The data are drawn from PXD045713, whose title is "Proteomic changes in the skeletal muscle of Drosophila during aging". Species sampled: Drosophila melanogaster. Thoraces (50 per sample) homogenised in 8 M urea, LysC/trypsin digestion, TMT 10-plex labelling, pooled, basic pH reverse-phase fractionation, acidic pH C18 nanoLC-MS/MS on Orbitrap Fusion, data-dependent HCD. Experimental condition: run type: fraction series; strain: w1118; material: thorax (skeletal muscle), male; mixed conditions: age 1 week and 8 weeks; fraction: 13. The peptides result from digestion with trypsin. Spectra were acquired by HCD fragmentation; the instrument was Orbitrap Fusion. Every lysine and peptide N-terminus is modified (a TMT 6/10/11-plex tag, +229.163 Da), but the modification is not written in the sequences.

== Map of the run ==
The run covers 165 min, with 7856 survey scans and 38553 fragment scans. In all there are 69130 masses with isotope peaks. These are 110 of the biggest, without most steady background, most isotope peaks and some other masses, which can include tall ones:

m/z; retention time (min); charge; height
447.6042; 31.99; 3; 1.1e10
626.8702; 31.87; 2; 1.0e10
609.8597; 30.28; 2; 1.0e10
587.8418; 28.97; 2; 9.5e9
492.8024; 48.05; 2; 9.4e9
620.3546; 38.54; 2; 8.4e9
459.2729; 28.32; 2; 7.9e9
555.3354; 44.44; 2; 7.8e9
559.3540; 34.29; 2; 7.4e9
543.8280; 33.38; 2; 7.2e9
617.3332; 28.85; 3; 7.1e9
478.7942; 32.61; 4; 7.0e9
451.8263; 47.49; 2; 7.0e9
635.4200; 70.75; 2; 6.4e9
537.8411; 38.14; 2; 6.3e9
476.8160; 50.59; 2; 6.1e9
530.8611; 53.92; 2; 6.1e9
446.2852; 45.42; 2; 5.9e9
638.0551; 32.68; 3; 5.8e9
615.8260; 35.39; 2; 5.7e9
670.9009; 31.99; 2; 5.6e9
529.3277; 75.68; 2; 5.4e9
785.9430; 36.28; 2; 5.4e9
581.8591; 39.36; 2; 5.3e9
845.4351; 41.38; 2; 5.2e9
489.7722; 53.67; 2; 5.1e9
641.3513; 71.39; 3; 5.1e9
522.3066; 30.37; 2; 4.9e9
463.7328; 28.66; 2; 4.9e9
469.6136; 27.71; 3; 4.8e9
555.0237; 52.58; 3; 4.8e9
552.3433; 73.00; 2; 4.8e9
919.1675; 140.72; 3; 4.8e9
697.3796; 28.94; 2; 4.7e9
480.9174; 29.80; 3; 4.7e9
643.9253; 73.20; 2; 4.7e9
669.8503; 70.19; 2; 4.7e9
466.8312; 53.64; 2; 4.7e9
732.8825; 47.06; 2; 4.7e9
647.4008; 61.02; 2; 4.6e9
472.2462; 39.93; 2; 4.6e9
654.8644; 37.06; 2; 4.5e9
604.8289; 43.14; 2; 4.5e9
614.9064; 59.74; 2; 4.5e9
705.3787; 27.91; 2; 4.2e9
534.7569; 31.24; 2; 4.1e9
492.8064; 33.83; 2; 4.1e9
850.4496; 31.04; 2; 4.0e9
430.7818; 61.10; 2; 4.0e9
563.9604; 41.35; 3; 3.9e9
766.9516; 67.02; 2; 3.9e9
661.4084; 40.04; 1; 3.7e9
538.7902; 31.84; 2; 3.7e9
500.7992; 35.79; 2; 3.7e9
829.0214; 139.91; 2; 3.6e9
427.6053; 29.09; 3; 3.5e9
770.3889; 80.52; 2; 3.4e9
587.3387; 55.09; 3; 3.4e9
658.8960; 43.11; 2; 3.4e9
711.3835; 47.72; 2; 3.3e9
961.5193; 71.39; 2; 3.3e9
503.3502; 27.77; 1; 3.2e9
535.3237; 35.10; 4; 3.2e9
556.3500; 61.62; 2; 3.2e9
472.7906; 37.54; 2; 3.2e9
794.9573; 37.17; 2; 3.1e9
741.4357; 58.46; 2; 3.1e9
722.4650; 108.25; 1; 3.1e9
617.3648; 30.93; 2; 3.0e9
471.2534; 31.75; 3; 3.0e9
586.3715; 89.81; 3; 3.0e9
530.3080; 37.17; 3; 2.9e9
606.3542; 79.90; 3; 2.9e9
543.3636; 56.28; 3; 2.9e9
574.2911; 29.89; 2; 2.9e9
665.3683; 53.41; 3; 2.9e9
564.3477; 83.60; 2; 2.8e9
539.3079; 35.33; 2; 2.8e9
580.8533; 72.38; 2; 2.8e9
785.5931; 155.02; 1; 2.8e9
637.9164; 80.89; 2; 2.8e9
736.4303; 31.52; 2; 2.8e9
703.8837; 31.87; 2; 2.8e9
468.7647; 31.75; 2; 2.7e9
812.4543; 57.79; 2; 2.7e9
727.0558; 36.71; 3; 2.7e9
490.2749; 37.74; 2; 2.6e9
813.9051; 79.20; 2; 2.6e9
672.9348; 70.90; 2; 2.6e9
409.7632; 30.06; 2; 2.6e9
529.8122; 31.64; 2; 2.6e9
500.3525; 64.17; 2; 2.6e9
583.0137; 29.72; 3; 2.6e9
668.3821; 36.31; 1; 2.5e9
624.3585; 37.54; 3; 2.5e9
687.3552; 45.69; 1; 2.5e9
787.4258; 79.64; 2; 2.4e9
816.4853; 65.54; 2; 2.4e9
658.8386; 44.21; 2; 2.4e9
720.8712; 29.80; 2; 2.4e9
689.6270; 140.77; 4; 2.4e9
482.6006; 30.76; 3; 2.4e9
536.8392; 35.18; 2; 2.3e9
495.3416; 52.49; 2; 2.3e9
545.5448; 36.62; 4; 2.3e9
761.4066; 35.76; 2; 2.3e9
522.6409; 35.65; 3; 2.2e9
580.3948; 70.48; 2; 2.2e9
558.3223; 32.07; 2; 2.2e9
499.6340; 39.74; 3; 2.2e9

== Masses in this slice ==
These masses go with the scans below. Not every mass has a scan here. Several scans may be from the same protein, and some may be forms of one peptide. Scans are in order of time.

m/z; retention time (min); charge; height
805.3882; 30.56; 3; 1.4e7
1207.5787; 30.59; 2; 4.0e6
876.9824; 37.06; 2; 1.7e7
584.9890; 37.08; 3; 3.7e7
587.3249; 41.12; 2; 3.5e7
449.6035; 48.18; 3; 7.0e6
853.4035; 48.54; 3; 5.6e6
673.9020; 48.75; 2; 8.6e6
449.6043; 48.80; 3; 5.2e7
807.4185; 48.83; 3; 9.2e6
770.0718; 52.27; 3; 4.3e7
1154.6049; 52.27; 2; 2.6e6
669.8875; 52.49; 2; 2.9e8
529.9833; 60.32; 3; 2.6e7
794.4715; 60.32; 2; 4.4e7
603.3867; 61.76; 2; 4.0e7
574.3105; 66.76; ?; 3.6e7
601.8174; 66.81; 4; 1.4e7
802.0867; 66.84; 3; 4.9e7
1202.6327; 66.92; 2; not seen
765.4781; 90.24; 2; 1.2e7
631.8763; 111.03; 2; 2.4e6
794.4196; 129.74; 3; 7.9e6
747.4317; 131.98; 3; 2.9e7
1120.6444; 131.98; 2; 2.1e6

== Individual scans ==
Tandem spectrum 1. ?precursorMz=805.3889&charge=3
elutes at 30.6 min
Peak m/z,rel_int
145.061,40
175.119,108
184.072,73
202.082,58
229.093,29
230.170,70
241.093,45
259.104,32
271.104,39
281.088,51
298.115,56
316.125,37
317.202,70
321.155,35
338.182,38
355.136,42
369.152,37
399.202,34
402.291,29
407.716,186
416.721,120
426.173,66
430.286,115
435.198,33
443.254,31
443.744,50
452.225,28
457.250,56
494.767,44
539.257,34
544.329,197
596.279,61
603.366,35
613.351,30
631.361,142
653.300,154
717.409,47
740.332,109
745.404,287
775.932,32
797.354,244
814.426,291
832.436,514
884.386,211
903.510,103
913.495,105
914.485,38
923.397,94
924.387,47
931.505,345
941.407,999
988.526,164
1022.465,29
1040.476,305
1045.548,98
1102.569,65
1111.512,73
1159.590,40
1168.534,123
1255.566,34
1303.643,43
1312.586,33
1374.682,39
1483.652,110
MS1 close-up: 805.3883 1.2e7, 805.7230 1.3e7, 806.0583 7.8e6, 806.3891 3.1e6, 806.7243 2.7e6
Peak identities:
m/z 175.12: y1
m/z 338.18: y2
m/z 452.23: y3
m/z 539.26: y4
m/z 596.28: y5
m/z 653.30: y6
m/z 740.33: y7
m/z 797.35: y8
m/z 884.39: y9
m/z 941.41: y10
m/z 1040.48: y11
m/z 1111.51: y12
m/z 1168.53: y13
m/z 1255.57: y14
m/z 1312.59: y15
m/z 1483.65: y18
m/z 317.20: b1
m/z 430.29: b2
m/z 544.33: b3
m/z 631.36: b4
m/z 745.40: b5
m/z 832.44: b6
m/z 931.51: b7
m/z 988.53: b8
m/z 1045.55: b9
m/z 1102.57: b10
m/z 1159.59: b11
m/z 1303.64: b13
m/z 1374.68: b14
m/z 321.16: y2-NH3
m/z 435.20: y3-NH3
m/z 923.40: y10-H2O
m/z 924.39: y10-NH3
m/z 1022.47: y11-H2O
m/z 613.35: b4-H2O
m/z 814.43: b6-H2O
m/z 913.50: b7-H2O
m/z 914.49: b7-NH3
m/z 402.29: a2
m/z 603.37: a4
m/z 717.41: a5
m/z 903.51: a7
m/z 145.06: int GS
m/z 184.07: int NS-H2O
m/z 202.08: int NS
m/z 229.09: int GGGG
m/z 241.09: int GSN-H2O
m/z 259.10: int GSN
m/z 298.12: int NSN-H2O
m/z 316.13: int NSN
m/z 230.17: cleaved tag
Likeliest peptide: SINSNSVGGGGSGAVGSGSGGSNYR
Probability: 99%
From: Eukaryotic translation initiation factor 4 gamma 2 (dNAT1, Q5KTT4)

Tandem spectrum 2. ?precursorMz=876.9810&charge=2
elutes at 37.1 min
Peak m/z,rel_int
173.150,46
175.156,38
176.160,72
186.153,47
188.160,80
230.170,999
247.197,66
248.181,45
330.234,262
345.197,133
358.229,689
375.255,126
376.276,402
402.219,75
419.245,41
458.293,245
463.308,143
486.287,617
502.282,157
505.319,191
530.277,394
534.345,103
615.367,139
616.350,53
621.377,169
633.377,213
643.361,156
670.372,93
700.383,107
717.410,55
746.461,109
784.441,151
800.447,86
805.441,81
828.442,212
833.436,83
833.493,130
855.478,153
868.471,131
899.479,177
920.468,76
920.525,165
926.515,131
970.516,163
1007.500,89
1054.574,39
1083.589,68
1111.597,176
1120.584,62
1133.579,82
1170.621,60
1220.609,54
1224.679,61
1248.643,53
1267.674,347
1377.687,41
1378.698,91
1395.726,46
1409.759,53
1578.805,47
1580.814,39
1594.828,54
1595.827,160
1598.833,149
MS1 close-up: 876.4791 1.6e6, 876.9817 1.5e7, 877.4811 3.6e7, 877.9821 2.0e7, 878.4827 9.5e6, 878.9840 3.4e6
Peak identities:
m/z 376.28: y1
m/z 505.32: y2
m/z 633.38: y3
m/z 746.46: y4
m/z 833.49: y5
m/z 920.53: y6
m/z 1083.59: y7
m/z 1170.62: y8
m/z 1267.67: y9
m/z 1395.73: y10
m/z 358.23: b1
m/z 486.29: b2
m/z 670.37: b4
m/z 833.44: b5
m/z 920.47: b6
m/z 1007.50: b7
m/z 1120.58: b8
m/z 1248.64: b9
m/z 1377.69: b10
m/z 615.37: y3-H2O
m/z 616.35: y3-NH3
m/z 1378.70: y10-NH3
m/z 330.23: a1
m/z 458.29: a2
m/z 805.44: a5
m/z 868.47: precursor-NH3^2
m/z 230.17: cleaved tag
Likeliest peptide: QQPSYSSLQEK
Probability: 99%
From: LIM and SH3 domain protein Lasp (Lasp, Q8I7C3)

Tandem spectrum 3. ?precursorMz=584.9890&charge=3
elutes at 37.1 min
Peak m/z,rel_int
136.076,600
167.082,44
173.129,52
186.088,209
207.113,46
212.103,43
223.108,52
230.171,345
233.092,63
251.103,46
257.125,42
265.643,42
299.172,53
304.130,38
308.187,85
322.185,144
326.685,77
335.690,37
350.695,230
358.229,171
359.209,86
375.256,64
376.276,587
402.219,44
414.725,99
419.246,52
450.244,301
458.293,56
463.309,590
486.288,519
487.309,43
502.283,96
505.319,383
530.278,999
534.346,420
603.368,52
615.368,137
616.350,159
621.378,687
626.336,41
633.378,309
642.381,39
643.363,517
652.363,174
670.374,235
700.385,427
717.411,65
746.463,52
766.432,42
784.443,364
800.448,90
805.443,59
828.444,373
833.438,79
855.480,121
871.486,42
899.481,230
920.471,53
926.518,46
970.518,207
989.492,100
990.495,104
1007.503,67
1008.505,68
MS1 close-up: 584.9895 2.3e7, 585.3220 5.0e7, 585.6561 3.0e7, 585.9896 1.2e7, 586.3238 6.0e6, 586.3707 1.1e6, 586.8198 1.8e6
The same neutral mass as scan 2, at another charge and at about the same time. The peaks in common include that scan's b4, b5, b6, b7, y1, y2, y3 and y4.
Peak identities:
m/z 376.28: y1
m/z 505.32: y2
m/z 633.38: y3
m/z 746.46: y4
m/z 358.23: b1
m/z 486.29: b2
m/z 670.37: b4
m/z 833.44: b5
m/z 920.47: b6
m/z 1007.50: b7
m/z 487.31: y2-H2O
m/z 615.37: y3-H2O
m/z 616.35: y3-NH3
m/z 308.19: y3-H2O^2
m/z 652.36: b4-H2O
m/z 989.49: b7-H2O
m/z 458.29: a2
m/z 642.38: a4
m/z 805.44: a5
m/z 136.08: Imm-Y
m/z 230.17: cleaved tag
m/z 990.50: b7-H2O+i
m/z 1008.51: b7+i
Likeliest peptide: QQPSYSSLQEK
Probability: 99%
From: LIM and SH3 domain protein Lasp (Lasp, Q8I7C3)

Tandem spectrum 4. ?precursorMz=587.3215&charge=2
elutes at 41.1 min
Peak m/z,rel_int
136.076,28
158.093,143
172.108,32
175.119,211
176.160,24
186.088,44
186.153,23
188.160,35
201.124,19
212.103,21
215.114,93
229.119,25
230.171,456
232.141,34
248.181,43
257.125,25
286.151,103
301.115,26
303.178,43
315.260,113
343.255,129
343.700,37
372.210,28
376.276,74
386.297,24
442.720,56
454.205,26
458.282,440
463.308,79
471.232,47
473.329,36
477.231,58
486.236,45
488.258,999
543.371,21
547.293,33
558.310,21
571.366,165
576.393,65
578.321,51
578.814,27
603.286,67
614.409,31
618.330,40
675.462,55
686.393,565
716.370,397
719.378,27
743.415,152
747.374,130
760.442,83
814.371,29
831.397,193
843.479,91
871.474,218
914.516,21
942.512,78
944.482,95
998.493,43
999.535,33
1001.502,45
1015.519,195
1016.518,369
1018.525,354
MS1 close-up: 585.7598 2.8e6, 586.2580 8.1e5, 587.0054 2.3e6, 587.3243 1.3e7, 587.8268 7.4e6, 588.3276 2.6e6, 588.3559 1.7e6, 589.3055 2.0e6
Peak identities:
m/z 175.12: y1
m/z 232.14: y2
m/z 303.18: y3
m/z 488.26: y5
m/z 603.29: y6
m/z 716.37: y7
m/z 831.40: y8
m/z 343.26: b1
m/z 458.28: b2
m/z 571.37: b3
m/z 686.39: b4
m/z 743.42: b5
m/z 871.47: b6
m/z 942.51: b7
m/z 999.54: b8
m/z 158.09: y1-NH3
m/z 215.11: y2-NH3
m/z 286.15: y3-NH3
m/z 471.23: y5-NH3
m/z 814.37: y8-NH3
m/z 315.26: a1
m/z 543.37: a3
m/z 843.48: a6
m/z 914.52: a7
m/z 578.32: precursor-H2O^2
m/z 578.81: precursor-NH3^2
m/z 186.09: int GQ
m/z 201.12: int DL-CO
m/z 229.12: int DL
m/z 257.13: int GQA
m/z 301.12: int DGQ
m/z 230.17: cleaved tag
Likeliest peptide: LDLDGQAGR
Probability: 90%
From: Eukaryotic translation initiation factor 4 gamma 2 (dNAT1, Q5KTT4)

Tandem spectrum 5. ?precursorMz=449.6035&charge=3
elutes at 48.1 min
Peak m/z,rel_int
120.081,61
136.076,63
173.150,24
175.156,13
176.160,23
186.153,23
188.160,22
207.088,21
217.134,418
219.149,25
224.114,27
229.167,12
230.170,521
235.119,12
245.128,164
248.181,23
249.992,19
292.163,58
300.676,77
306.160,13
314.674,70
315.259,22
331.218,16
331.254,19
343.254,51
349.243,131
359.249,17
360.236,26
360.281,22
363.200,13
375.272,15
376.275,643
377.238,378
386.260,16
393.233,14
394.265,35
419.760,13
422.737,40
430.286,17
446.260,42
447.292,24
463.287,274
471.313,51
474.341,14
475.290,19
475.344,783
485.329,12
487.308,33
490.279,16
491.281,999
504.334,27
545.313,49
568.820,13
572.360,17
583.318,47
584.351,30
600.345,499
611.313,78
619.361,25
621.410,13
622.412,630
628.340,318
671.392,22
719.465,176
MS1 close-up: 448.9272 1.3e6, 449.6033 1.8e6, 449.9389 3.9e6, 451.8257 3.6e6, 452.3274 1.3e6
Peak identities:
m/z 376.28: y1
m/z 475.34: y2
m/z 622.41: y3
m/z 719.47: y4
m/z 360.24: y4^2
m/z 377.24: b1
m/z 491.28: b2
m/z 628.34: b3
m/z 314.67: b3^2
m/z 363.20: b4^2
m/z 359.25: y1-NH3
m/z 611.31: b3-NH3
m/z 306.16: b3-NH3^2
m/z 349.24: a1
m/z 463.29: a2
m/z 600.35: a3
m/z 217.13: int PF-CO
m/z 235.12: int HP
m/z 245.13: int PF
m/z 120.08: Imm-F
m/z 230.17: cleaved tag
Likeliest peptide: FNHPFVK
Probability: 99%
From: 5'-deoxynucleotidase HDDC2 (CG11050, Q8IGQ9)

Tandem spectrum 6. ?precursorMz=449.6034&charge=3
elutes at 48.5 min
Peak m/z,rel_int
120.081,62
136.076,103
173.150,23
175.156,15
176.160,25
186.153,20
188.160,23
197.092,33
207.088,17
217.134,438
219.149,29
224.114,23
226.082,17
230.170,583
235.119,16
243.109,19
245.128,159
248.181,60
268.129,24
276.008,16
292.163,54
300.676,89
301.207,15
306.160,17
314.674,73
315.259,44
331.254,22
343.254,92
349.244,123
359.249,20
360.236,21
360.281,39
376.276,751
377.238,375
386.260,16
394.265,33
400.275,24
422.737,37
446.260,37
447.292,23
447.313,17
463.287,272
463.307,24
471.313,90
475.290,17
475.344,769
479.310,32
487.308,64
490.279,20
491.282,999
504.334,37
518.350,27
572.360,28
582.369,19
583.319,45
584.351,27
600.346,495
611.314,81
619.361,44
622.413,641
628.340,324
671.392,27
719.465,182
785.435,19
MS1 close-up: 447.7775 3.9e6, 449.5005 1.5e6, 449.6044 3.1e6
The same precursor as scan 5 and at about the same time. The peaks in common include that scan's b2, b3, b3^2, y1, y2, y3, y4 and y4^2.
Peak identities:
m/z 376.28: y1
m/z 475.34: y2
m/z 622.41: y3
m/z 719.47: y4
m/z 360.24: y4^2
m/z 377.24: b1
m/z 491.28: b2
m/z 628.34: b3
m/z 314.67: b3^2
m/z 359.25: y1-NH3
m/z 611.31: b3-NH3
m/z 306.16: b3-NH3^2
m/z 349.24: a1
m/z 463.29: a2
m/z 600.35: a3
m/z 217.13: int PF-CO
m/z 235.12: int HP
m/z 245.13: int PF
m/z 120.08: Imm-F
m/z 230.17: cleaved tag
Likeliest peptide: FNHPFVK
Probability: 99%
From: 5'-deoxynucleotidase HDDC2 (CG11050, Q8IGQ9)

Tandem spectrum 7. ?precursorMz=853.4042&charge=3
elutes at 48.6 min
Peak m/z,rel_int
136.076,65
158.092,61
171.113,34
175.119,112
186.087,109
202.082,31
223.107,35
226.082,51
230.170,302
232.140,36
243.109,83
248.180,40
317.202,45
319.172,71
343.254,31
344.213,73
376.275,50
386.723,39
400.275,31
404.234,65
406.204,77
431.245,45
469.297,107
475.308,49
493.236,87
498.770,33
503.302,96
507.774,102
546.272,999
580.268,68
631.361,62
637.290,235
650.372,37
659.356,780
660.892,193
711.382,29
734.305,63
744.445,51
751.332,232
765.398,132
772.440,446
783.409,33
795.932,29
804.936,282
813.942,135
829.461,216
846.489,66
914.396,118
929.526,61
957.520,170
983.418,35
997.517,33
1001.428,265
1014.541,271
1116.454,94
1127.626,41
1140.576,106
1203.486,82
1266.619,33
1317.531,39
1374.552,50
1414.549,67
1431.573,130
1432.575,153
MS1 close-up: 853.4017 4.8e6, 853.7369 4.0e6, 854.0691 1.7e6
Peak identities:
m/z 175.12: y1
m/z 232.14: y2
m/z 319.17: y3
m/z 406.20: y4
m/z 493.24: y5
m/z 580.27: y6
m/z 637.29: y7
m/z 751.33: y8
m/z 914.40: y9
m/z 1001.43: y10
m/z 1116.45: y11
m/z 1203.49: y12
m/z 1317.53: y13
m/z 1374.55: y14
m/z 1431.57: y15
m/z 344.21: b1
m/z 431.25: b2
m/z 546.27: b3
m/z 659.36: b4
m/z 772.44: b5
m/z 829.46: b6
m/z 957.52: b7
m/z 1014.54: b8
m/z 1127.63: b9
m/z 158.09: y1-NH3
m/z 734.31: y8-NH3
m/z 983.42: y10-H2O
m/z 1414.55: y15-NH3
m/z 997.52: b8-NH3
m/z 631.36: a4
m/z 744.45: a5
m/z 929.53: a7
m/z 171.11: int LG
m/z 186.09: int GQ
m/z 202.08: int NS
m/z 243.11: int GQG
m/z 136.08: Imm-Y
m/z 230.17: cleaved tag
m/z 1432.58: y15+i
Likeliest peptide: NSDILGQGLGGNSDSYNGSSSSGR
Probability: 99%
From: Eukaryotic translation initiation factor 4 gamma 2 (dNAT1, Q5KTT4)

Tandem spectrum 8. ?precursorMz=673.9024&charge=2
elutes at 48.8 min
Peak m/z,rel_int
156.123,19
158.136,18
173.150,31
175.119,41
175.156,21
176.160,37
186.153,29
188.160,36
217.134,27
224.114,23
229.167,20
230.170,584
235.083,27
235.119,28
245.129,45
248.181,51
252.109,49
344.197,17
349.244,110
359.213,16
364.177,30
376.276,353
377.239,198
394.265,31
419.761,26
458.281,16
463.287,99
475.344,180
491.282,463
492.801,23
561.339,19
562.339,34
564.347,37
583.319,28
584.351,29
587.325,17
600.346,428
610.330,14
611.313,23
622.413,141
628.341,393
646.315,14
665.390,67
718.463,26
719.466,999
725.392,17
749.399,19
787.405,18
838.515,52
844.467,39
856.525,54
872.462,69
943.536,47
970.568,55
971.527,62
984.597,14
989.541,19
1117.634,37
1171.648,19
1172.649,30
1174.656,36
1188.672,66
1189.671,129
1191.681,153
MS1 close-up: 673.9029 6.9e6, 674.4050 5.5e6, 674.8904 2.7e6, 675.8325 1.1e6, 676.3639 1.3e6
Same neutral mass as scan 5, at another charge. Shared peaks include scan 5's b1, b2, b3, y1, y2, y3 and y4.
Peak identities:
m/z 376.28: y1
m/z 475.34: y2
m/z 622.41: y3
m/z 719.47: y4
m/z 856.53: y5
m/z 970.57: y6
m/z 377.24: b1
m/z 491.28: b2
m/z 628.34: b3
m/z 725.39: b4
m/z 872.46: b5
m/z 971.53: b6
m/z 610.33: b3-H2O
m/z 611.31: b3-NH3
m/z 349.24: a1
m/z 463.29: a2
m/z 600.35: a3
m/z 844.47: a5
m/z 943.54: a6
m/z 665.39: precursor-NH3^2
m/z 217.13: int PF-CO
m/z 224.11: int NH-CO
m/z 235.12: int HP
m/z 245.13: int PF
m/z 252.11: int NH
m/z 344.20: int PFV
m/z 230.17: cleaved tag
Likeliest peptide: FNHPFVK
Probability: 99%
From: 5'-deoxynucleotidase HDDC2 (CG11050, Q8IGQ9)

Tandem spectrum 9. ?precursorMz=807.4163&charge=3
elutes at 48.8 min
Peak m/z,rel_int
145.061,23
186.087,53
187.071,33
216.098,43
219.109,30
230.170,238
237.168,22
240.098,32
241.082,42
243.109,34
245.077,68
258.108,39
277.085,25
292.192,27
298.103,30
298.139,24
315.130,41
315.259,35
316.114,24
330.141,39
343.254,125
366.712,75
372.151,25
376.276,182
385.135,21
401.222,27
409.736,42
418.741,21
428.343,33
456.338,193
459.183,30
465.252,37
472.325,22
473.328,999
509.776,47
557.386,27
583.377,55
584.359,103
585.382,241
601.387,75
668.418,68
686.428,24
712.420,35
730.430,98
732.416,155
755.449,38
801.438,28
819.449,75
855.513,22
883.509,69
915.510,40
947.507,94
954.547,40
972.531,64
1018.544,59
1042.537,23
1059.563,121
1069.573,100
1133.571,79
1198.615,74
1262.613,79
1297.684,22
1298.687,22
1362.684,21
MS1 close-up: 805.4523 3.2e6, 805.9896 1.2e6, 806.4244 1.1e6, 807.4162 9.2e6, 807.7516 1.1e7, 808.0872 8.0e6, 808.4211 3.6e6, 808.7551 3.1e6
Peak identities:
m/z 376.28: y1
m/z 473.33: y2
m/z 237.17: y2^2
m/z 601.39: y3
m/z 730.43: y4
m/z 915.51: y6
m/z 972.53: y7
m/z 1059.56: y8
m/z 343.25: b1
m/z 456.34: b2
m/z 585.38: b3
m/z 732.42: b4
m/z 819.45: b5
m/z 947.51: b6
m/z 1018.54: b7
m/z 1133.57: b8
m/z 1262.61: b9
m/z 583.38: y3-H2O
m/z 584.36: y3-NH3
m/z 712.42: y4-H2O
m/z 1042.54: y8-NH3
m/z 668.42: b4-CH4SO
m/z 755.45: b5-CH4SO
m/z 801.44: b5-H2O
m/z 883.51: b6-CH4SO
m/z 954.55: b7-CH4SO
m/z 1069.57: b8-CH4SO
m/z 1198.62: b9-CH4SO
m/z 1297.68: b10-CH4SO
m/z 315.26: a1
m/z 428.34: a2
m/z 557.39: a3
m/z 145.06: int SG
m/z 186.09: int GQ
m/z 187.07: int AD
m/z 216.10: int SQ
m/z 240.10: int QE-H2O
m/z 243.11: int GGQ
m/z 245.08: int DE
m/z 258.11: int QE
m/z 277.09: int EM[+15.9949]
m/z 298.10: int ADE-H2O
m/z 315.13: int QAD
m/z 316.11: int ADE
m/z 330.14: int SGGQ
m/z 372.15: int GGQE
m/z 230.17: cleaved tag
m/z 1298.69: b10-CH4SO+i
Likeliest peptide: LIEM[+15.9949]SQADEVSGGQEQPK
Probability: 99%
From: Putative inorganic phosphate cotransporter (CT42567, Q5BIE4)

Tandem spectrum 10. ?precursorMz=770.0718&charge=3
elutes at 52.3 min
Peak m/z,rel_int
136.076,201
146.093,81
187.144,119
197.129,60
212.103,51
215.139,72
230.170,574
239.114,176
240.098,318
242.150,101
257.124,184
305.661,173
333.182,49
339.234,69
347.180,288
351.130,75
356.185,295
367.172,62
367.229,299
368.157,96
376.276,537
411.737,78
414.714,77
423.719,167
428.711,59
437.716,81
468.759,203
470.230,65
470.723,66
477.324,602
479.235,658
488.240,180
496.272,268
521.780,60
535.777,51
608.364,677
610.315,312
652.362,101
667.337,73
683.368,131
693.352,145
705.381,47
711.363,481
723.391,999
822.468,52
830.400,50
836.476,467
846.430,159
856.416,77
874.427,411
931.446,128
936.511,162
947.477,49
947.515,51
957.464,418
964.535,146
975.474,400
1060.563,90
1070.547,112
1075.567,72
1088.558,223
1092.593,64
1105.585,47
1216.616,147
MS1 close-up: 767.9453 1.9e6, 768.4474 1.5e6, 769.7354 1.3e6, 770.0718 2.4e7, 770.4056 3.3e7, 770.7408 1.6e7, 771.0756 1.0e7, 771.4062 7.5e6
Peak identities:
m/z 376.28: y1
m/z 477.32: y2
m/z 608.36: y3
m/z 723.39: y4
m/z 836.48: y5
m/z 964.54: y6
m/z 1092.59: y7
m/z 367.23: b1
m/z 496.27: b2
m/z 610.32: b3
m/z 305.66: b3^2
m/z 711.36: b4
m/z 356.19: b4^2
m/z 874.43: b5
m/z 437.72: b5^2
m/z 975.47: b6
m/z 488.24: b6^2
m/z 1088.56: b7
m/z 1216.62: b8
m/z 705.38: y4-H2O
m/z 947.52: y6-NH3
m/z 1075.57: y7-NH3
m/z 693.35: b4-H2O
m/z 347.18: b4-H2O^2
m/z 856.42: b5-H2O
m/z 428.71: b5-H2O^2
m/z 957.46: b6-H2O
m/z 479.24: b6-H2O^2
m/z 1070.55: b7-H2O
m/z 535.78: b7-H2O^2
m/z 339.23: a1
m/z 683.37: a4
m/z 846.43: a5
m/z 947.48: a6
m/z 1060.56: a7
m/z 187.14: int TL-CO
m/z 197.13: int TL-H2O
m/z 215.14: int TL
m/z 242.15: int LQ
m/z 257.12: int QQ
m/z 136.08: Imm-Y
m/z 230.17: cleaved tag
Likeliest peptide: HENTYTLQQQIDMTK
Probability: 99%
From: GEO07775p1 (Dmel\CG11562, Q9VPN3)

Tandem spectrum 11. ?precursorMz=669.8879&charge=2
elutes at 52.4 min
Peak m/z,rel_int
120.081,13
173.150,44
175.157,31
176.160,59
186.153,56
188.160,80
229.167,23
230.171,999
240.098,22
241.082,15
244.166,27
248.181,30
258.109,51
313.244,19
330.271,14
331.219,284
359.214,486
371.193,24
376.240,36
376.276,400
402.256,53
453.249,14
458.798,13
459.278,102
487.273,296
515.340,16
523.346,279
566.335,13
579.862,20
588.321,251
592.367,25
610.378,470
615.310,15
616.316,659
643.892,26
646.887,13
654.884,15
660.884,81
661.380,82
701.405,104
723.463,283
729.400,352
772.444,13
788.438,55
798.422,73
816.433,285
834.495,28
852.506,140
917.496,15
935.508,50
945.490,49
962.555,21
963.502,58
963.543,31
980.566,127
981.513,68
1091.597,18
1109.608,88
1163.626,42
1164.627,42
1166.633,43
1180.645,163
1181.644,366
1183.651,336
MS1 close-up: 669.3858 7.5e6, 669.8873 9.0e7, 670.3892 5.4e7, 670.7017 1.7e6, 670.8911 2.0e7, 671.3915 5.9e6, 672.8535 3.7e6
Peak identities:
m/z 376.28: y1
m/z 523.35: y2
m/z 610.38: y3
m/z 723.46: y4
m/z 852.51: y5
m/z 980.57: y6
m/z 359.21: b1
m/z 487.27: b2
m/z 616.32: b3
m/z 729.40: b4
m/z 816.43: b5
m/z 963.50: b6
m/z 592.37: y3-H2O
m/z 834.50: y5-H2O
m/z 962.56: y6-H2O
m/z 963.54: y6-NH3
m/z 798.42: b5-H2O
m/z 945.49: b6-H2O
m/z 331.22: a1
m/z 459.28: a2
m/z 588.32: a3
m/z 701.41: a4
m/z 788.44: a5
m/z 935.51: a6
m/z 660.88: precursor-H2O^2
m/z 661.38: precursor-NH3^2
m/z 240.10: int QE-H2O
m/z 258.11: int QE
m/z 371.19: int QEL
m/z 120.08: Imm-F
m/z 230.17: cleaved tag
Likeliest peptide: EQELSFK
Probability: 99%
From: Coiled-coil-helix-coiled-coil-helix domain-containing protein 7 (Dmel\CG4186, Q9VPC2)

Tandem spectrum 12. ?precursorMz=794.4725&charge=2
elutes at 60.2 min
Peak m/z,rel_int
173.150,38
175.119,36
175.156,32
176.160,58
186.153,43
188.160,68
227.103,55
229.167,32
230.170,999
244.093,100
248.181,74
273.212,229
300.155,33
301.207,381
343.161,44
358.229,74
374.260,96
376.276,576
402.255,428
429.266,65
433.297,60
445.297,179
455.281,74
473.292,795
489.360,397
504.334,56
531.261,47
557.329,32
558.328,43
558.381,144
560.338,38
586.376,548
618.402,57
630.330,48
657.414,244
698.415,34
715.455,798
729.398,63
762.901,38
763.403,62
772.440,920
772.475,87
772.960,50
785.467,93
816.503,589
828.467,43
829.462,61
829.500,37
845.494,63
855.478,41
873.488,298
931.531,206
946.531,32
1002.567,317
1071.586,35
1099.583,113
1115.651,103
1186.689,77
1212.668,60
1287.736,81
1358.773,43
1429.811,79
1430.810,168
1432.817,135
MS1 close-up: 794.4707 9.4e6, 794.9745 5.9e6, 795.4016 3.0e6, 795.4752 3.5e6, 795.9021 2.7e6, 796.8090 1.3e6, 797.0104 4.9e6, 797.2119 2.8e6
Peak identities:
m/z 376.28: y1
m/z 489.36: y2
m/z 618.40: y3
m/z 715.46: y4
m/z 816.50: y5
m/z 931.53: y6
m/z 1002.57: y7
m/z 1115.65: y8
m/z 558.33: y8^2
m/z 1186.69: y9
m/z 1287.74: y10
m/z 301.21: b1
m/z 402.26: b2
m/z 473.29: b3
m/z 586.38: b4
m/z 657.41: b5
m/z 772.44: b6
m/z 873.49: b7
m/z 1099.58: b9
m/z 1212.67: b10
m/z 455.28: b3-H2O
m/z 855.48: b7-H2O
m/z 273.21: a1
m/z 374.26: a2
m/z 445.30: a3
m/z 558.38: a4
m/z 845.49: a7
m/z 1071.59: a9
m/z 785.47: precursor-H2O^2
m/z 227.10: int PE
m/z 300.16: int IAD
m/z 230.17: cleaved tag
Likeliest peptide: ATAIADTPELK
Probability: 99%
From: LIM and SH3 domain protein Lasp (Lasp, Q8I7C3)

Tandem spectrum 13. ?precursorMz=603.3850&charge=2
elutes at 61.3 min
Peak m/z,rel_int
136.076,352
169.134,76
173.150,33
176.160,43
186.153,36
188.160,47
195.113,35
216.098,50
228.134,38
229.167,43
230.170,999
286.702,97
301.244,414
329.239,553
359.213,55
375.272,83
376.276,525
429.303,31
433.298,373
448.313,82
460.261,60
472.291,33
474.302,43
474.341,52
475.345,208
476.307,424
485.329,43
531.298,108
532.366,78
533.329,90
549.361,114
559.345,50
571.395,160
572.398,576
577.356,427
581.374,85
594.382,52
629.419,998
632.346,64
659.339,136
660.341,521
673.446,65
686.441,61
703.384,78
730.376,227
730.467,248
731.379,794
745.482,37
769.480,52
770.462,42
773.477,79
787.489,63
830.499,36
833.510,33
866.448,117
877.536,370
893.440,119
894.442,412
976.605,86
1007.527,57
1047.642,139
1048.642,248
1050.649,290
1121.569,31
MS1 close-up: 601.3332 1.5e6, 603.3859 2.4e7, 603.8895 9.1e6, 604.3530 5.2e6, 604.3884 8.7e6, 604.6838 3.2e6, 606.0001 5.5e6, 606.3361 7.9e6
Peak identities:
m/z 376.28: y1
m/z 433.30: y2
m/z 532.37: y3
m/z 629.42: y4
m/z 730.47: y5
m/z 877.54: y6
m/z 329.24: b1
m/z 476.31: b2
m/z 577.36: b3
m/z 773.48: b5
m/z 830.50: b6
m/z 559.35: b3-H2O
m/z 301.24: a1
m/z 448.31: a2
m/z 549.36: a3
m/z 745.48: a5
m/z 594.38: precursor-H2O^2
m/z 230.17: cleaved tag
Likeliest peptide: VFTPVGK
Probability: 99%
From: Puromycin-sensitive aminopeptidase (Psa-RC, E8NH92)

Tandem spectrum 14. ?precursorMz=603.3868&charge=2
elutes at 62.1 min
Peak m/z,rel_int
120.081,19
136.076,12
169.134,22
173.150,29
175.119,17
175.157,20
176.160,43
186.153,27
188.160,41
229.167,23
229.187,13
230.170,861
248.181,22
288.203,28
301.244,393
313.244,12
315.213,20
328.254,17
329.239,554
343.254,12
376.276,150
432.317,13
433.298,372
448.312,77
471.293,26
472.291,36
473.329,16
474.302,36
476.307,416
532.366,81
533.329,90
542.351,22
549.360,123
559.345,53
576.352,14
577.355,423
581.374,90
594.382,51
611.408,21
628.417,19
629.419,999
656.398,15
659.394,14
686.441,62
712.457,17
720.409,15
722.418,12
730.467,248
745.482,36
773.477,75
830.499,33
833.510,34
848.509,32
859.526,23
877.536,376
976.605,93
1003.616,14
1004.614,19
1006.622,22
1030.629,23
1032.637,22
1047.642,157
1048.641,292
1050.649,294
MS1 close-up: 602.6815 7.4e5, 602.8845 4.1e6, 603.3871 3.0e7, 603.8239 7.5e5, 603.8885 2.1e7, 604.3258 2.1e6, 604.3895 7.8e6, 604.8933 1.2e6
The same precursor as scan 13. Recurring here: that scan's b5, b6, y1, y2, y3, y4, y5 and y6.
Peak identities:
m/z 376.28: y1
m/z 433.30: y2
m/z 532.37: y3
m/z 629.42: y4
m/z 315.21: y4^2
m/z 730.47: y5
m/z 877.54: y6
m/z 329.24: b1
m/z 476.31: b2
m/z 577.36: b3
m/z 773.48: b5
m/z 830.50: b6
m/z 611.41: y4-H2O
m/z 712.46: y5-H2O
m/z 859.53: y6-H2O
m/z 559.35: b3-H2O
m/z 656.40: b4-H2O
m/z 301.24: a1
m/z 448.31: a2
m/z 549.36: a3
m/z 745.48: a5
m/z 594.38: precursor-H2O^2
m/z 120.08: Imm-F
m/z 230.17: cleaved tag
Likeliest peptide: VFTPVGK
Probability: 99%
From: Puromycin-sensitive aminopeptidase (Psa-RC, E8NH92)

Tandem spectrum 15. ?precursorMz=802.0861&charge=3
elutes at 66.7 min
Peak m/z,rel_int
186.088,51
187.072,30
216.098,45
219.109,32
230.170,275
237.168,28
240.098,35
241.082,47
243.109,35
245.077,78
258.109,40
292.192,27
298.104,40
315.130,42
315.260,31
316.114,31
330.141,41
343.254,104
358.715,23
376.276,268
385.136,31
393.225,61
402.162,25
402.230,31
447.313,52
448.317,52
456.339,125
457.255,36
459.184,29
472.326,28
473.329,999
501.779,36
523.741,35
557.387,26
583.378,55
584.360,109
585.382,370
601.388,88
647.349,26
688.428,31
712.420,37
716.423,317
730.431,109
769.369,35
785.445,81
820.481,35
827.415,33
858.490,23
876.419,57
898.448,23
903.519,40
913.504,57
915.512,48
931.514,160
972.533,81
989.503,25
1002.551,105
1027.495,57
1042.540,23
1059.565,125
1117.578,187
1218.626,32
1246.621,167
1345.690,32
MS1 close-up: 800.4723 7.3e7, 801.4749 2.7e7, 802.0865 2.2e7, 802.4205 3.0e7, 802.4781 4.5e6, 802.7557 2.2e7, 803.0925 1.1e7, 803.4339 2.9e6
Against scan 9, the neutral mass is about 15.99 Da lighter. Shared peaks include that scan's y1, y2, y2^2, y3, y4, y6, y7 and y8. Shifted by that mass: scan 9's b4 to 716.42, b6 to 931.51, b7 to 1002.55, b8 to 1117.58, b9 to 1246.62.
Peak identities:
m/z 376.28: y1
m/z 473.33: y2
m/z 237.17: y2^2
m/z 601.39: y3
m/z 730.43: y4
m/z 858.49: y5
m/z 915.51: y6
m/z 972.53: y7
m/z 1059.57: y8
m/z 343.25: b1
m/z 456.34: b2
m/z 585.38: b3
m/z 716.42: b4
m/z 931.51: b6
m/z 1002.55: b7
m/z 1117.58: b8
m/z 1246.62: b9
m/z 1345.69: b10
m/z 583.38: y3-H2O
m/z 584.36: y3-NH3
m/z 712.42: y4-H2O
m/z 1042.54: y8-NH3
m/z 785.45: b5-H2O
m/z 913.50: b6-H2O
m/z 315.26: a1
m/z 557.39: a3
m/z 688.43: a4
m/z 903.52: a6
m/z 1218.63: a9
m/z 186.09: int GQ
m/z 187.07: int AD
m/z 216.10: int SQ
m/z 240.10: int QE-H2O
m/z 243.11: int GGQ
m/z 245.08: int DE
m/z 258.11: int QE
m/z 298.10: int ADE-H2O
m/z 315.13: int QAD
m/z 316.11: int ADE
m/z 330.14: int SGGQ
m/z 402.16: int SQAD
m/z 230.17: cleaved tag
Likeliest peptide: LIEMSQADEVSGGQEQPK
Probability: 99%
From: Putative inorganic phosphate cotransporter (CT42567, Q5BIE4)

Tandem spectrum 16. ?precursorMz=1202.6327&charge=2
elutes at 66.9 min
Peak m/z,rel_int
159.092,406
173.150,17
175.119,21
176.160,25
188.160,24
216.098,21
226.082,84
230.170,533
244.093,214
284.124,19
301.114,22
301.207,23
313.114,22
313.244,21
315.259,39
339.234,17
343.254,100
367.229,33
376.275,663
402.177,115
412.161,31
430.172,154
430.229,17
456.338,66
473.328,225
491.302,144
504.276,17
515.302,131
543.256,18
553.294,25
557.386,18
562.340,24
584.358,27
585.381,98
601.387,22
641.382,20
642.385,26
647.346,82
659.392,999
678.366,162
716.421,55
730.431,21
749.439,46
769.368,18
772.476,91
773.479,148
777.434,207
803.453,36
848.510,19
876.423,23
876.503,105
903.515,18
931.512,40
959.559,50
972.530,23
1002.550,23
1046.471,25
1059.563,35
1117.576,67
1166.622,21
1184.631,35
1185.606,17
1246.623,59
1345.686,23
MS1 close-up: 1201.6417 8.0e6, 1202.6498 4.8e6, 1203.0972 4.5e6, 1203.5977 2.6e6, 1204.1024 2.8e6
The same neutral mass as scan 15, at another charge and at about the same time. Shared peaks include that scan's b9, b10, y1, y2, y3, y4, y7 and y8.
Peak identities:
m/z 376.28: y1
m/z 473.33: y2
m/z 601.39: y3
m/z 730.43: y4
m/z 972.53: y7
m/z 1059.56: y8
m/z 343.25: b1
m/z 456.34: b2
m/z 585.38: b3
m/z 716.42: b4
m/z 803.45: b5
m/z 931.51: b6
m/z 1002.55: b7
m/z 1117.58: b8
m/z 1246.62: b9
m/z 1345.69: b10
m/z 584.36: y3-NH3
m/z 315.26: a1
m/z 557.39: a3
m/z 903.52: a6
m/z 230.17: cleaved tag
Likeliest peptide: LIEMSQADEVSGGQEQPK
Probability: 90%
From: Putative inorganic phosphate cotransporter (CT42567, Q5BIE4)

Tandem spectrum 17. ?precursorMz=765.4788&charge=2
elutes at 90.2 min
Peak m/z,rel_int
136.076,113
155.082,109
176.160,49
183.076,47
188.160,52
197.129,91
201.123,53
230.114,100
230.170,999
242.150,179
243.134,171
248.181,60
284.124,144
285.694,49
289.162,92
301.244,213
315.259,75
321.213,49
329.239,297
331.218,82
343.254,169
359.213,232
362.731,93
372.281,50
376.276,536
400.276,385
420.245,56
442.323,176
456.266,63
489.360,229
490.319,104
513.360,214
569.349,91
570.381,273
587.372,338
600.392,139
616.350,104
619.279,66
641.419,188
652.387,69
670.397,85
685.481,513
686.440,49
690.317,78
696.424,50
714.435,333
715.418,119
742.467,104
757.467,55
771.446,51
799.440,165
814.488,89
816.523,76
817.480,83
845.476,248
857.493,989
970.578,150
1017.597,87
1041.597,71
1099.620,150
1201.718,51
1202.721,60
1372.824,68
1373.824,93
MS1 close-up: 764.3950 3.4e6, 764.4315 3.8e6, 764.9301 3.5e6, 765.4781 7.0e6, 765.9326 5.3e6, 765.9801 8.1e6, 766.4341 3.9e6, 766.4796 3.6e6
Peak identities:
m/z 376.28: y1
m/z 489.36: y2
m/z 685.48: y4
m/z 816.52: y5
m/z 1017.60: y7
m/z 1201.72: y9
m/z 329.24: b1
m/z 400.28: b2
m/z 513.36: b3
m/z 600.39: b4
m/z 714.44: b5
m/z 845.48: b6
m/z 1041.60: b8
m/z 696.42: b5-H2O
m/z 301.24: a1
m/z 372.28: a2
m/z 686.44: a5
m/z 817.48: a6
m/z 230.17: cleaved tag
m/z 1202.72: y9+i
Likeliest peptide: VALSNMPVIK
Probability: 99%
From: Puromycin-sensitive aminopeptidase (Psa-RC, E8NH92)

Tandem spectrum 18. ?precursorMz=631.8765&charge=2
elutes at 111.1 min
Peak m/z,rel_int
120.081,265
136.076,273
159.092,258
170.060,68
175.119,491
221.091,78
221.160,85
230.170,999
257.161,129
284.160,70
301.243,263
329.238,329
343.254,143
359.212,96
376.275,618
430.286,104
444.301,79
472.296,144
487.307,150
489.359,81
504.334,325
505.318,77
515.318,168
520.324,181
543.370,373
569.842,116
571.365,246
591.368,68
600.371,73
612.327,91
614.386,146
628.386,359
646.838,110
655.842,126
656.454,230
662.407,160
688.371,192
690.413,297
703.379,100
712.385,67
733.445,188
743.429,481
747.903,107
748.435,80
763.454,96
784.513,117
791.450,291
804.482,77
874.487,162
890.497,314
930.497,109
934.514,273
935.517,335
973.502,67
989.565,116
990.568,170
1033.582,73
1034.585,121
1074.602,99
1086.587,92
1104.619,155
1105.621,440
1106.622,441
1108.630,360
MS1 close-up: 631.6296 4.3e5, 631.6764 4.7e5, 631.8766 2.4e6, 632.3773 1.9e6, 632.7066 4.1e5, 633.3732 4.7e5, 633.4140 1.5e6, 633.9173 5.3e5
Peak identities:
m/z 175.12: y1
m/z 520.32: y4
m/z 748.44: y6
m/z 934.51: y7
m/z 329.24: b1
m/z 515.32: b2
m/z 614.39: b3
m/z 743.43: b4
m/z 890.50: b5
m/z 989.57: b6
m/z 257.16: y2-NH3
m/z 301.24: a1
m/z 120.08: Imm-F
m/z 159.09: Imm-W
m/z 230.17: cleaved tag
Likeliest peptide: VWVEFVVR
Probability: 99%
From: Trafficking protein particle complex subunit (Bet5, Q9VA95)

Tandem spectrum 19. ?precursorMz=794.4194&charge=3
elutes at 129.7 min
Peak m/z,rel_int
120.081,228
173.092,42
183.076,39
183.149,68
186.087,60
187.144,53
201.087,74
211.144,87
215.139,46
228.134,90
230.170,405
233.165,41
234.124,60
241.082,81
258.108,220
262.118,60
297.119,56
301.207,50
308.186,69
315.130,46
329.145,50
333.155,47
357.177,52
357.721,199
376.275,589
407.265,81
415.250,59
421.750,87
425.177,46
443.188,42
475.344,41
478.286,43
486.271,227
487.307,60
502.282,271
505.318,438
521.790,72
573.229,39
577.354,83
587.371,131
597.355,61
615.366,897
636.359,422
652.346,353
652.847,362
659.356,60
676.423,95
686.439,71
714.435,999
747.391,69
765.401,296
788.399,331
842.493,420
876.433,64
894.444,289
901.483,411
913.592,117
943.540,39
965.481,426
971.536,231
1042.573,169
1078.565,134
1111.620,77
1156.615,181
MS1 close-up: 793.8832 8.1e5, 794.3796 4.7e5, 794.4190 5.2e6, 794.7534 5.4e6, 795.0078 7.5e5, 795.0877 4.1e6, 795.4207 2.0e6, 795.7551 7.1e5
Peak identities:
m/z 376.28: y1
m/z 505.32: y2
m/z 636.36: y3
m/z 765.40: y4
m/z 894.44: y5
m/z 965.48: y6
m/z 1078.57: y7
m/z 301.21: b1
m/z 415.25: b2
m/z 502.28: b3
m/z 615.37: b4
m/z 714.44: b5
m/z 842.49: b6
m/z 971.54: b7
m/z 1042.57: b8
m/z 1156.62: b9
m/z 487.31: y2-H2O
m/z 747.39: y4-H2O
m/z 876.43: y5-H2O
m/z 597.36: b4-H2O
m/z 587.37: a4
m/z 686.44: a5
m/z 943.54: a7
m/z 173.09: int EA-CO
m/z 183.08: int EA-H2O
m/z 186.09: int AN
m/z 201.09: int EA
m/z 228.13: int VQ
m/z 234.12: int NF-CO
m/z 258.11: int QE
m/z 262.12: int NF
m/z 297.12: int EAN-H2O
m/z 315.13: int EAN
m/z 329.15: int QEA
m/z 333.16: int ANF
m/z 357.18: int VQE
m/z 443.19: int QEAN
m/z 120.08: Imm-F
m/z 230.17: cleaved tag
Likeliest peptide: ANSLVQEANFLAEEMEK
Probability: 99%
From: Kinesin heavy chain 73, isoform E (Khc-73, A0A0B4KFR5)

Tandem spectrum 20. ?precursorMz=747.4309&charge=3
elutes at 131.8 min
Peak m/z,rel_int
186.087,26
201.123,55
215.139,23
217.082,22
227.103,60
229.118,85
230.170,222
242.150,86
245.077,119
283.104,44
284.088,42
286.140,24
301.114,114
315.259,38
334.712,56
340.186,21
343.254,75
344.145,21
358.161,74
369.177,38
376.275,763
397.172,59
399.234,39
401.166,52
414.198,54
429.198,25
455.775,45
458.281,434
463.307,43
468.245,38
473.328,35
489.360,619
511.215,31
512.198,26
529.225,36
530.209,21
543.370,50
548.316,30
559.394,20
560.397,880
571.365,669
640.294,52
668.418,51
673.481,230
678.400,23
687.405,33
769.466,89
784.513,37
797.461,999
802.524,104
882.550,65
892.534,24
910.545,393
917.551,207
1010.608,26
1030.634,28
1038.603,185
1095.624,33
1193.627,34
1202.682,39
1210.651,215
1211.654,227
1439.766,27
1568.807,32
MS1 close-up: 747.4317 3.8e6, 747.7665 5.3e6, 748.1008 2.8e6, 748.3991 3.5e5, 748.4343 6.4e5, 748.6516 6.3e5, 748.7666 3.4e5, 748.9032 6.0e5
Peak identities:
m/z 376.28: y1
m/z 489.36: y2
m/z 560.40: y3
m/z 673.48: y4
m/z 802.52: y5
m/z 917.55: y6
m/z 1030.63: y7
m/z 1202.68: y9
m/z 343.25: b1
m/z 458.28: b2
m/z 571.37: b3
m/z 668.42: b4
m/z 797.46: b5
m/z 910.55: b6
m/z 1038.60: b7
m/z 1095.62: b8
m/z 1210.65: b9
m/z 784.51: y5-H2O
m/z 892.53: b6-H2O
m/z 1193.63: b9-NH3
m/z 315.26: a1
m/z 543.37: a3
m/z 769.47: a5
m/z 882.55: a6
m/z 1010.61: a7
m/z 186.09: int QG
m/z 201.12: int DL-CO
m/z 217.08: int DE-CO
m/z 227.10: int PE
m/z 229.12: int DL
m/z 242.15: int LQ
m/z 245.08: int DE
m/z 286.14: int GDI
m/z 301.11: int QGD
m/z 340.19: int LPE
m/z 344.15: int DID
m/z 358.16: int IDE
m/z 401.17: int GDID
m/z 414.20: int LQGD
m/z 429.20: int DEIA
m/z 468.25: int PELQ
m/z 640.29: int PELQGD
m/z 230.17: cleaved tag
m/z 1211.65: b9+i
Likeliest peptide: IDLPELQGDIDEIAIK
Probability: 99%
From: Inosine triphosphate pyrophosphatase (CG8891, Q9VMW7)

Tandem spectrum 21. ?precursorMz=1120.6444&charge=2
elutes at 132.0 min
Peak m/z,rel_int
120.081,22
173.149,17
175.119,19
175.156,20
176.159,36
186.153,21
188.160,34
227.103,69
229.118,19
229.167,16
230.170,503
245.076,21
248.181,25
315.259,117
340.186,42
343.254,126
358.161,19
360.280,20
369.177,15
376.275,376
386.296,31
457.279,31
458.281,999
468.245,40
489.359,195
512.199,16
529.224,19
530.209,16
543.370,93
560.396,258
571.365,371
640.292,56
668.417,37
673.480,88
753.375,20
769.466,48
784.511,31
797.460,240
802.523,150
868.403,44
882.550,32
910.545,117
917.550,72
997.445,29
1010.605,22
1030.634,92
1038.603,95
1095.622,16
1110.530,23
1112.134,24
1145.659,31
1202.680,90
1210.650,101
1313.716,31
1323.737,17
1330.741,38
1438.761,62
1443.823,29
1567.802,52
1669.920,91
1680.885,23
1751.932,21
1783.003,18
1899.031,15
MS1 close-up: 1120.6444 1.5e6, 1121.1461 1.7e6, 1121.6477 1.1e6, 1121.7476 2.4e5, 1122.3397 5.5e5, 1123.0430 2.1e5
The same neutral mass as scan 20, at another charge and at about the same time. Recurring here: scan 20's y1, y2, y3, y4, y5, y6, y7 and y9.
Peak identities:
m/z 376.28: y1
m/z 489.36: y2
m/z 560.40: y3
m/z 673.48: y4
m/z 802.52: y5
m/z 917.55: y6
m/z 1030.63: y7
m/z 1145.66: y8
m/z 1202.68: y9
m/z 1330.74: y10
m/z 1443.82: y11
m/z 1669.92: y13
m/z 1783.00: y14
m/z 343.25: b1
m/z 458.28: b2
m/z 571.37: b3
m/z 668.42: b4
m/z 797.46: b5
m/z 910.55: b6
m/z 1038.60: b7
m/z 1095.62: b8
m/z 1210.65: b9
m/z 1323.74: b10
m/z 1438.76: b11
m/z 1567.80: b12
m/z 1680.89: b13
m/z 1751.93: b14
m/z 784.51: y5-H2O
m/z 1313.72: y10-NH3
m/z 315.26: a1
m/z 543.37: a3
m/z 769.47: a5
m/z 882.55: a6
m/z 1010.61: a7
m/z 1112.13: precursor-NH3^2
m/z 227.10: int PE
m/z 229.12: int DL
m/z 245.08: int DE
m/z 340.19: int LPE
m/z 358.16: int IDE
m/z 468.25: int PELQ
m/z 640.29: int PELQGD
m/z 230.17: cleaved tag
Likeliest peptide: IDLPELQGDIDEIAIK
Probability: 99%
From: Inosine triphosphate pyrophosphatase (CG8891, Q9VMW7)

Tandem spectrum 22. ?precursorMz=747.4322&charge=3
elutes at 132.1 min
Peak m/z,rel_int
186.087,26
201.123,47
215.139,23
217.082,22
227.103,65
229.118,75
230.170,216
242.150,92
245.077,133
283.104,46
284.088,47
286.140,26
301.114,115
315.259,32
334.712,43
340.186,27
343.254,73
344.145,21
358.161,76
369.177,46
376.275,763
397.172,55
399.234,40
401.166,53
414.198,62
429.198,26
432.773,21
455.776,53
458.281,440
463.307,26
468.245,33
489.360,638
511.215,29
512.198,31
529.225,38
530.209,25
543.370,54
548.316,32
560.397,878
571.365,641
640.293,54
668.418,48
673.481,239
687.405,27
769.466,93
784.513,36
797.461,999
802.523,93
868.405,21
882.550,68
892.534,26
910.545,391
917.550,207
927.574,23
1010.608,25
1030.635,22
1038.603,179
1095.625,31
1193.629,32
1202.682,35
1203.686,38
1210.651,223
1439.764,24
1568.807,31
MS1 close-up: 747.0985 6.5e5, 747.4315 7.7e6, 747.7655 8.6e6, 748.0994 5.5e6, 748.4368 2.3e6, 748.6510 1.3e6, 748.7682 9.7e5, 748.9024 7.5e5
The same neutral mass as scan 21, at another charge and at about the same time. Shared peaks include that scan's y1, y2, y3, y4, y5, y6, y7 and y9.
Peak identities:
m/z 376.28: y1
m/z 489.36: y2
m/z 560.40: y3
m/z 673.48: y4
m/z 802.52: y5
m/z 917.55: y6
m/z 1030.64: y7
m/z 1202.68: y9
m/z 343.25: b1
m/z 458.28: b2
m/z 571.37: b3
m/z 668.42: b4
m/z 797.46: b5
m/z 910.55: b6
m/z 1038.60: b7
m/z 1095.63: b8
m/z 1210.65: b9
m/z 784.51: y5-H2O
m/z 892.53: b6-H2O
m/z 1193.63: b9-NH3
m/z 315.26: a1
m/z 543.37: a3
m/z 769.47: a5
m/z 882.55: a6
m/z 1010.61: a7
m/z 186.09: int QG
m/z 201.12: int DL-CO
m/z 217.08: int DE-CO
m/z 227.10: int PE
m/z 229.12: int DL
m/z 242.15: int LQ
m/z 245.08: int DE
m/z 286.14: int GDI
m/z 301.11: int QGD
m/z 340.19: int LPE
m/z 344.15: int DID
m/z 358.16: int IDE
m/z 401.17: int GDID
m/z 414.20: int LQGD
m/z 429.20: int DEIA
m/z 468.25: int PELQ
m/z 640.29: int PELQGD
m/z 230.17: cleaved tag
m/z 1203.69: y9+i
Likeliest peptide: IDLPELQGDIDEIAIK
Probability: 99%
From: Inosine triphosphate pyrophosphatase (CG8891, Q9VMW7)

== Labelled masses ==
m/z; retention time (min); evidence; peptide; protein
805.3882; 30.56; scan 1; SINSNSVGGGGSGAVGSGSGGSNYR; dNAT1
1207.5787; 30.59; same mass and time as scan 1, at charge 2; SINSNSVGGGGSGAVGSGSGGSNYR; dNAT1
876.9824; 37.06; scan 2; QQPSYSSLQEK; Lasp
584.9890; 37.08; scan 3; QQPSYSSLQEK; Lasp
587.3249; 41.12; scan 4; LDLDGQAGR; dNAT1
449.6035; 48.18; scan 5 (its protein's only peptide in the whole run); FNHPFVK; 5'-deoxynucleotidase HDDC2 (Q8IGQ9) (rests on one peptide)
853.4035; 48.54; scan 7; NSDILGQGLGGNSDSYNGSSSSGR; dNAT1
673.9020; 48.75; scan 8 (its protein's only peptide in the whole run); FNHPFVK; 5'-deoxynucleotidase HDDC2 (Q8IGQ9) (rests on one peptide)
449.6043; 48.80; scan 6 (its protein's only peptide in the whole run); FNHPFVK; 5'-deoxynucleotidase HDDC2 (Q8IGQ9) (rests on one peptide)
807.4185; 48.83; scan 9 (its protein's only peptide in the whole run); LIEM[+15.9949]SQADEVSGGQEQPK; Putative inorganic phosphate cotransporter (Q5BIE4) (rests on one peptide)
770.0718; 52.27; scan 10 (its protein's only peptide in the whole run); HENTYTLQQQIDMTK; GEO07775p1 (Q9VPN3) (rests on one peptide)
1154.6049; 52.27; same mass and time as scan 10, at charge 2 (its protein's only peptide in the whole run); HENTYTLQQQIDMTK; GEO07775p1 (Q9VPN3) (rests on one peptide)
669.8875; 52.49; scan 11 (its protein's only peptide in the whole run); EQELSFK; Coiled-coil-helix-coiled-coil-helix domain-containing protein 7 (Q9VPC2) (rests on one peptide)
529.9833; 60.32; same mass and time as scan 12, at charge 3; ATAIADTPELK; Lasp
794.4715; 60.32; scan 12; ATAIADTPELK; Lasp
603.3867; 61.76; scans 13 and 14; VFTPVGK; Psa-RC
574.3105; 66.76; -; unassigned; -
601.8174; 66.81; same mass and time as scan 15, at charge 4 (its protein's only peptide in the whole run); LIEMSQADEVSGGQEQPK; Putative inorganic phosphate cotransporter (Q5BIE4) (rests on one peptide)
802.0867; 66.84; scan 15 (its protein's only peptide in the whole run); LIEMSQADEVSGGQEQPK; Putative inorganic phosphate cotransporter (Q5BIE4) (rests on one peptide)
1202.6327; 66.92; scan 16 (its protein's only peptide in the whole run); LIEMSQADEVSGGQEQPK; Putative inorganic phosphate cotransporter (Q5BIE4) (rests on one peptide)
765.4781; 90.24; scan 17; VALSNMPVIK; Psa-RC
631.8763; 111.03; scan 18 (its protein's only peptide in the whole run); VWVEFVVR; Bet5 (rests on one peptide)
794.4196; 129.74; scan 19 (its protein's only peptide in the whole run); ANSLVQEANFLAEEMEK; Khc-73 (rests on one peptide)
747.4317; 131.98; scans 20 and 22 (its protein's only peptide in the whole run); IDLPELQGDIDEIAIK; CG8891 (rests on one peptide)
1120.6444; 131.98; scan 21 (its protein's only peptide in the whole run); IDLPELQGDIDEIAIK; CG8891 (rests on one peptide)

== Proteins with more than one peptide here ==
- Scans 1, 4 and 7: 3 peptides of Eukaryotic translation initiation factor 4 gamma 2 (dNAT1, Q5KTT4). These scans cover residues 275-298, 327-351 and 1071-1079 of its 1526 residues.
- Scans 2, 3 and 12: 2 peptides of LIM and SH3 domain protein Lasp (Lasp, Q8I7C3). These scans cover residues 62-72 and 580-590 of its 657 residues.
- Scans 13, 14 and 17: 2 peptides of Puromycin-sensitive aminopeptidase (Psa-RC, E8NH92). These scans cover residues 376-385 and 431-437 of its 1075 residues.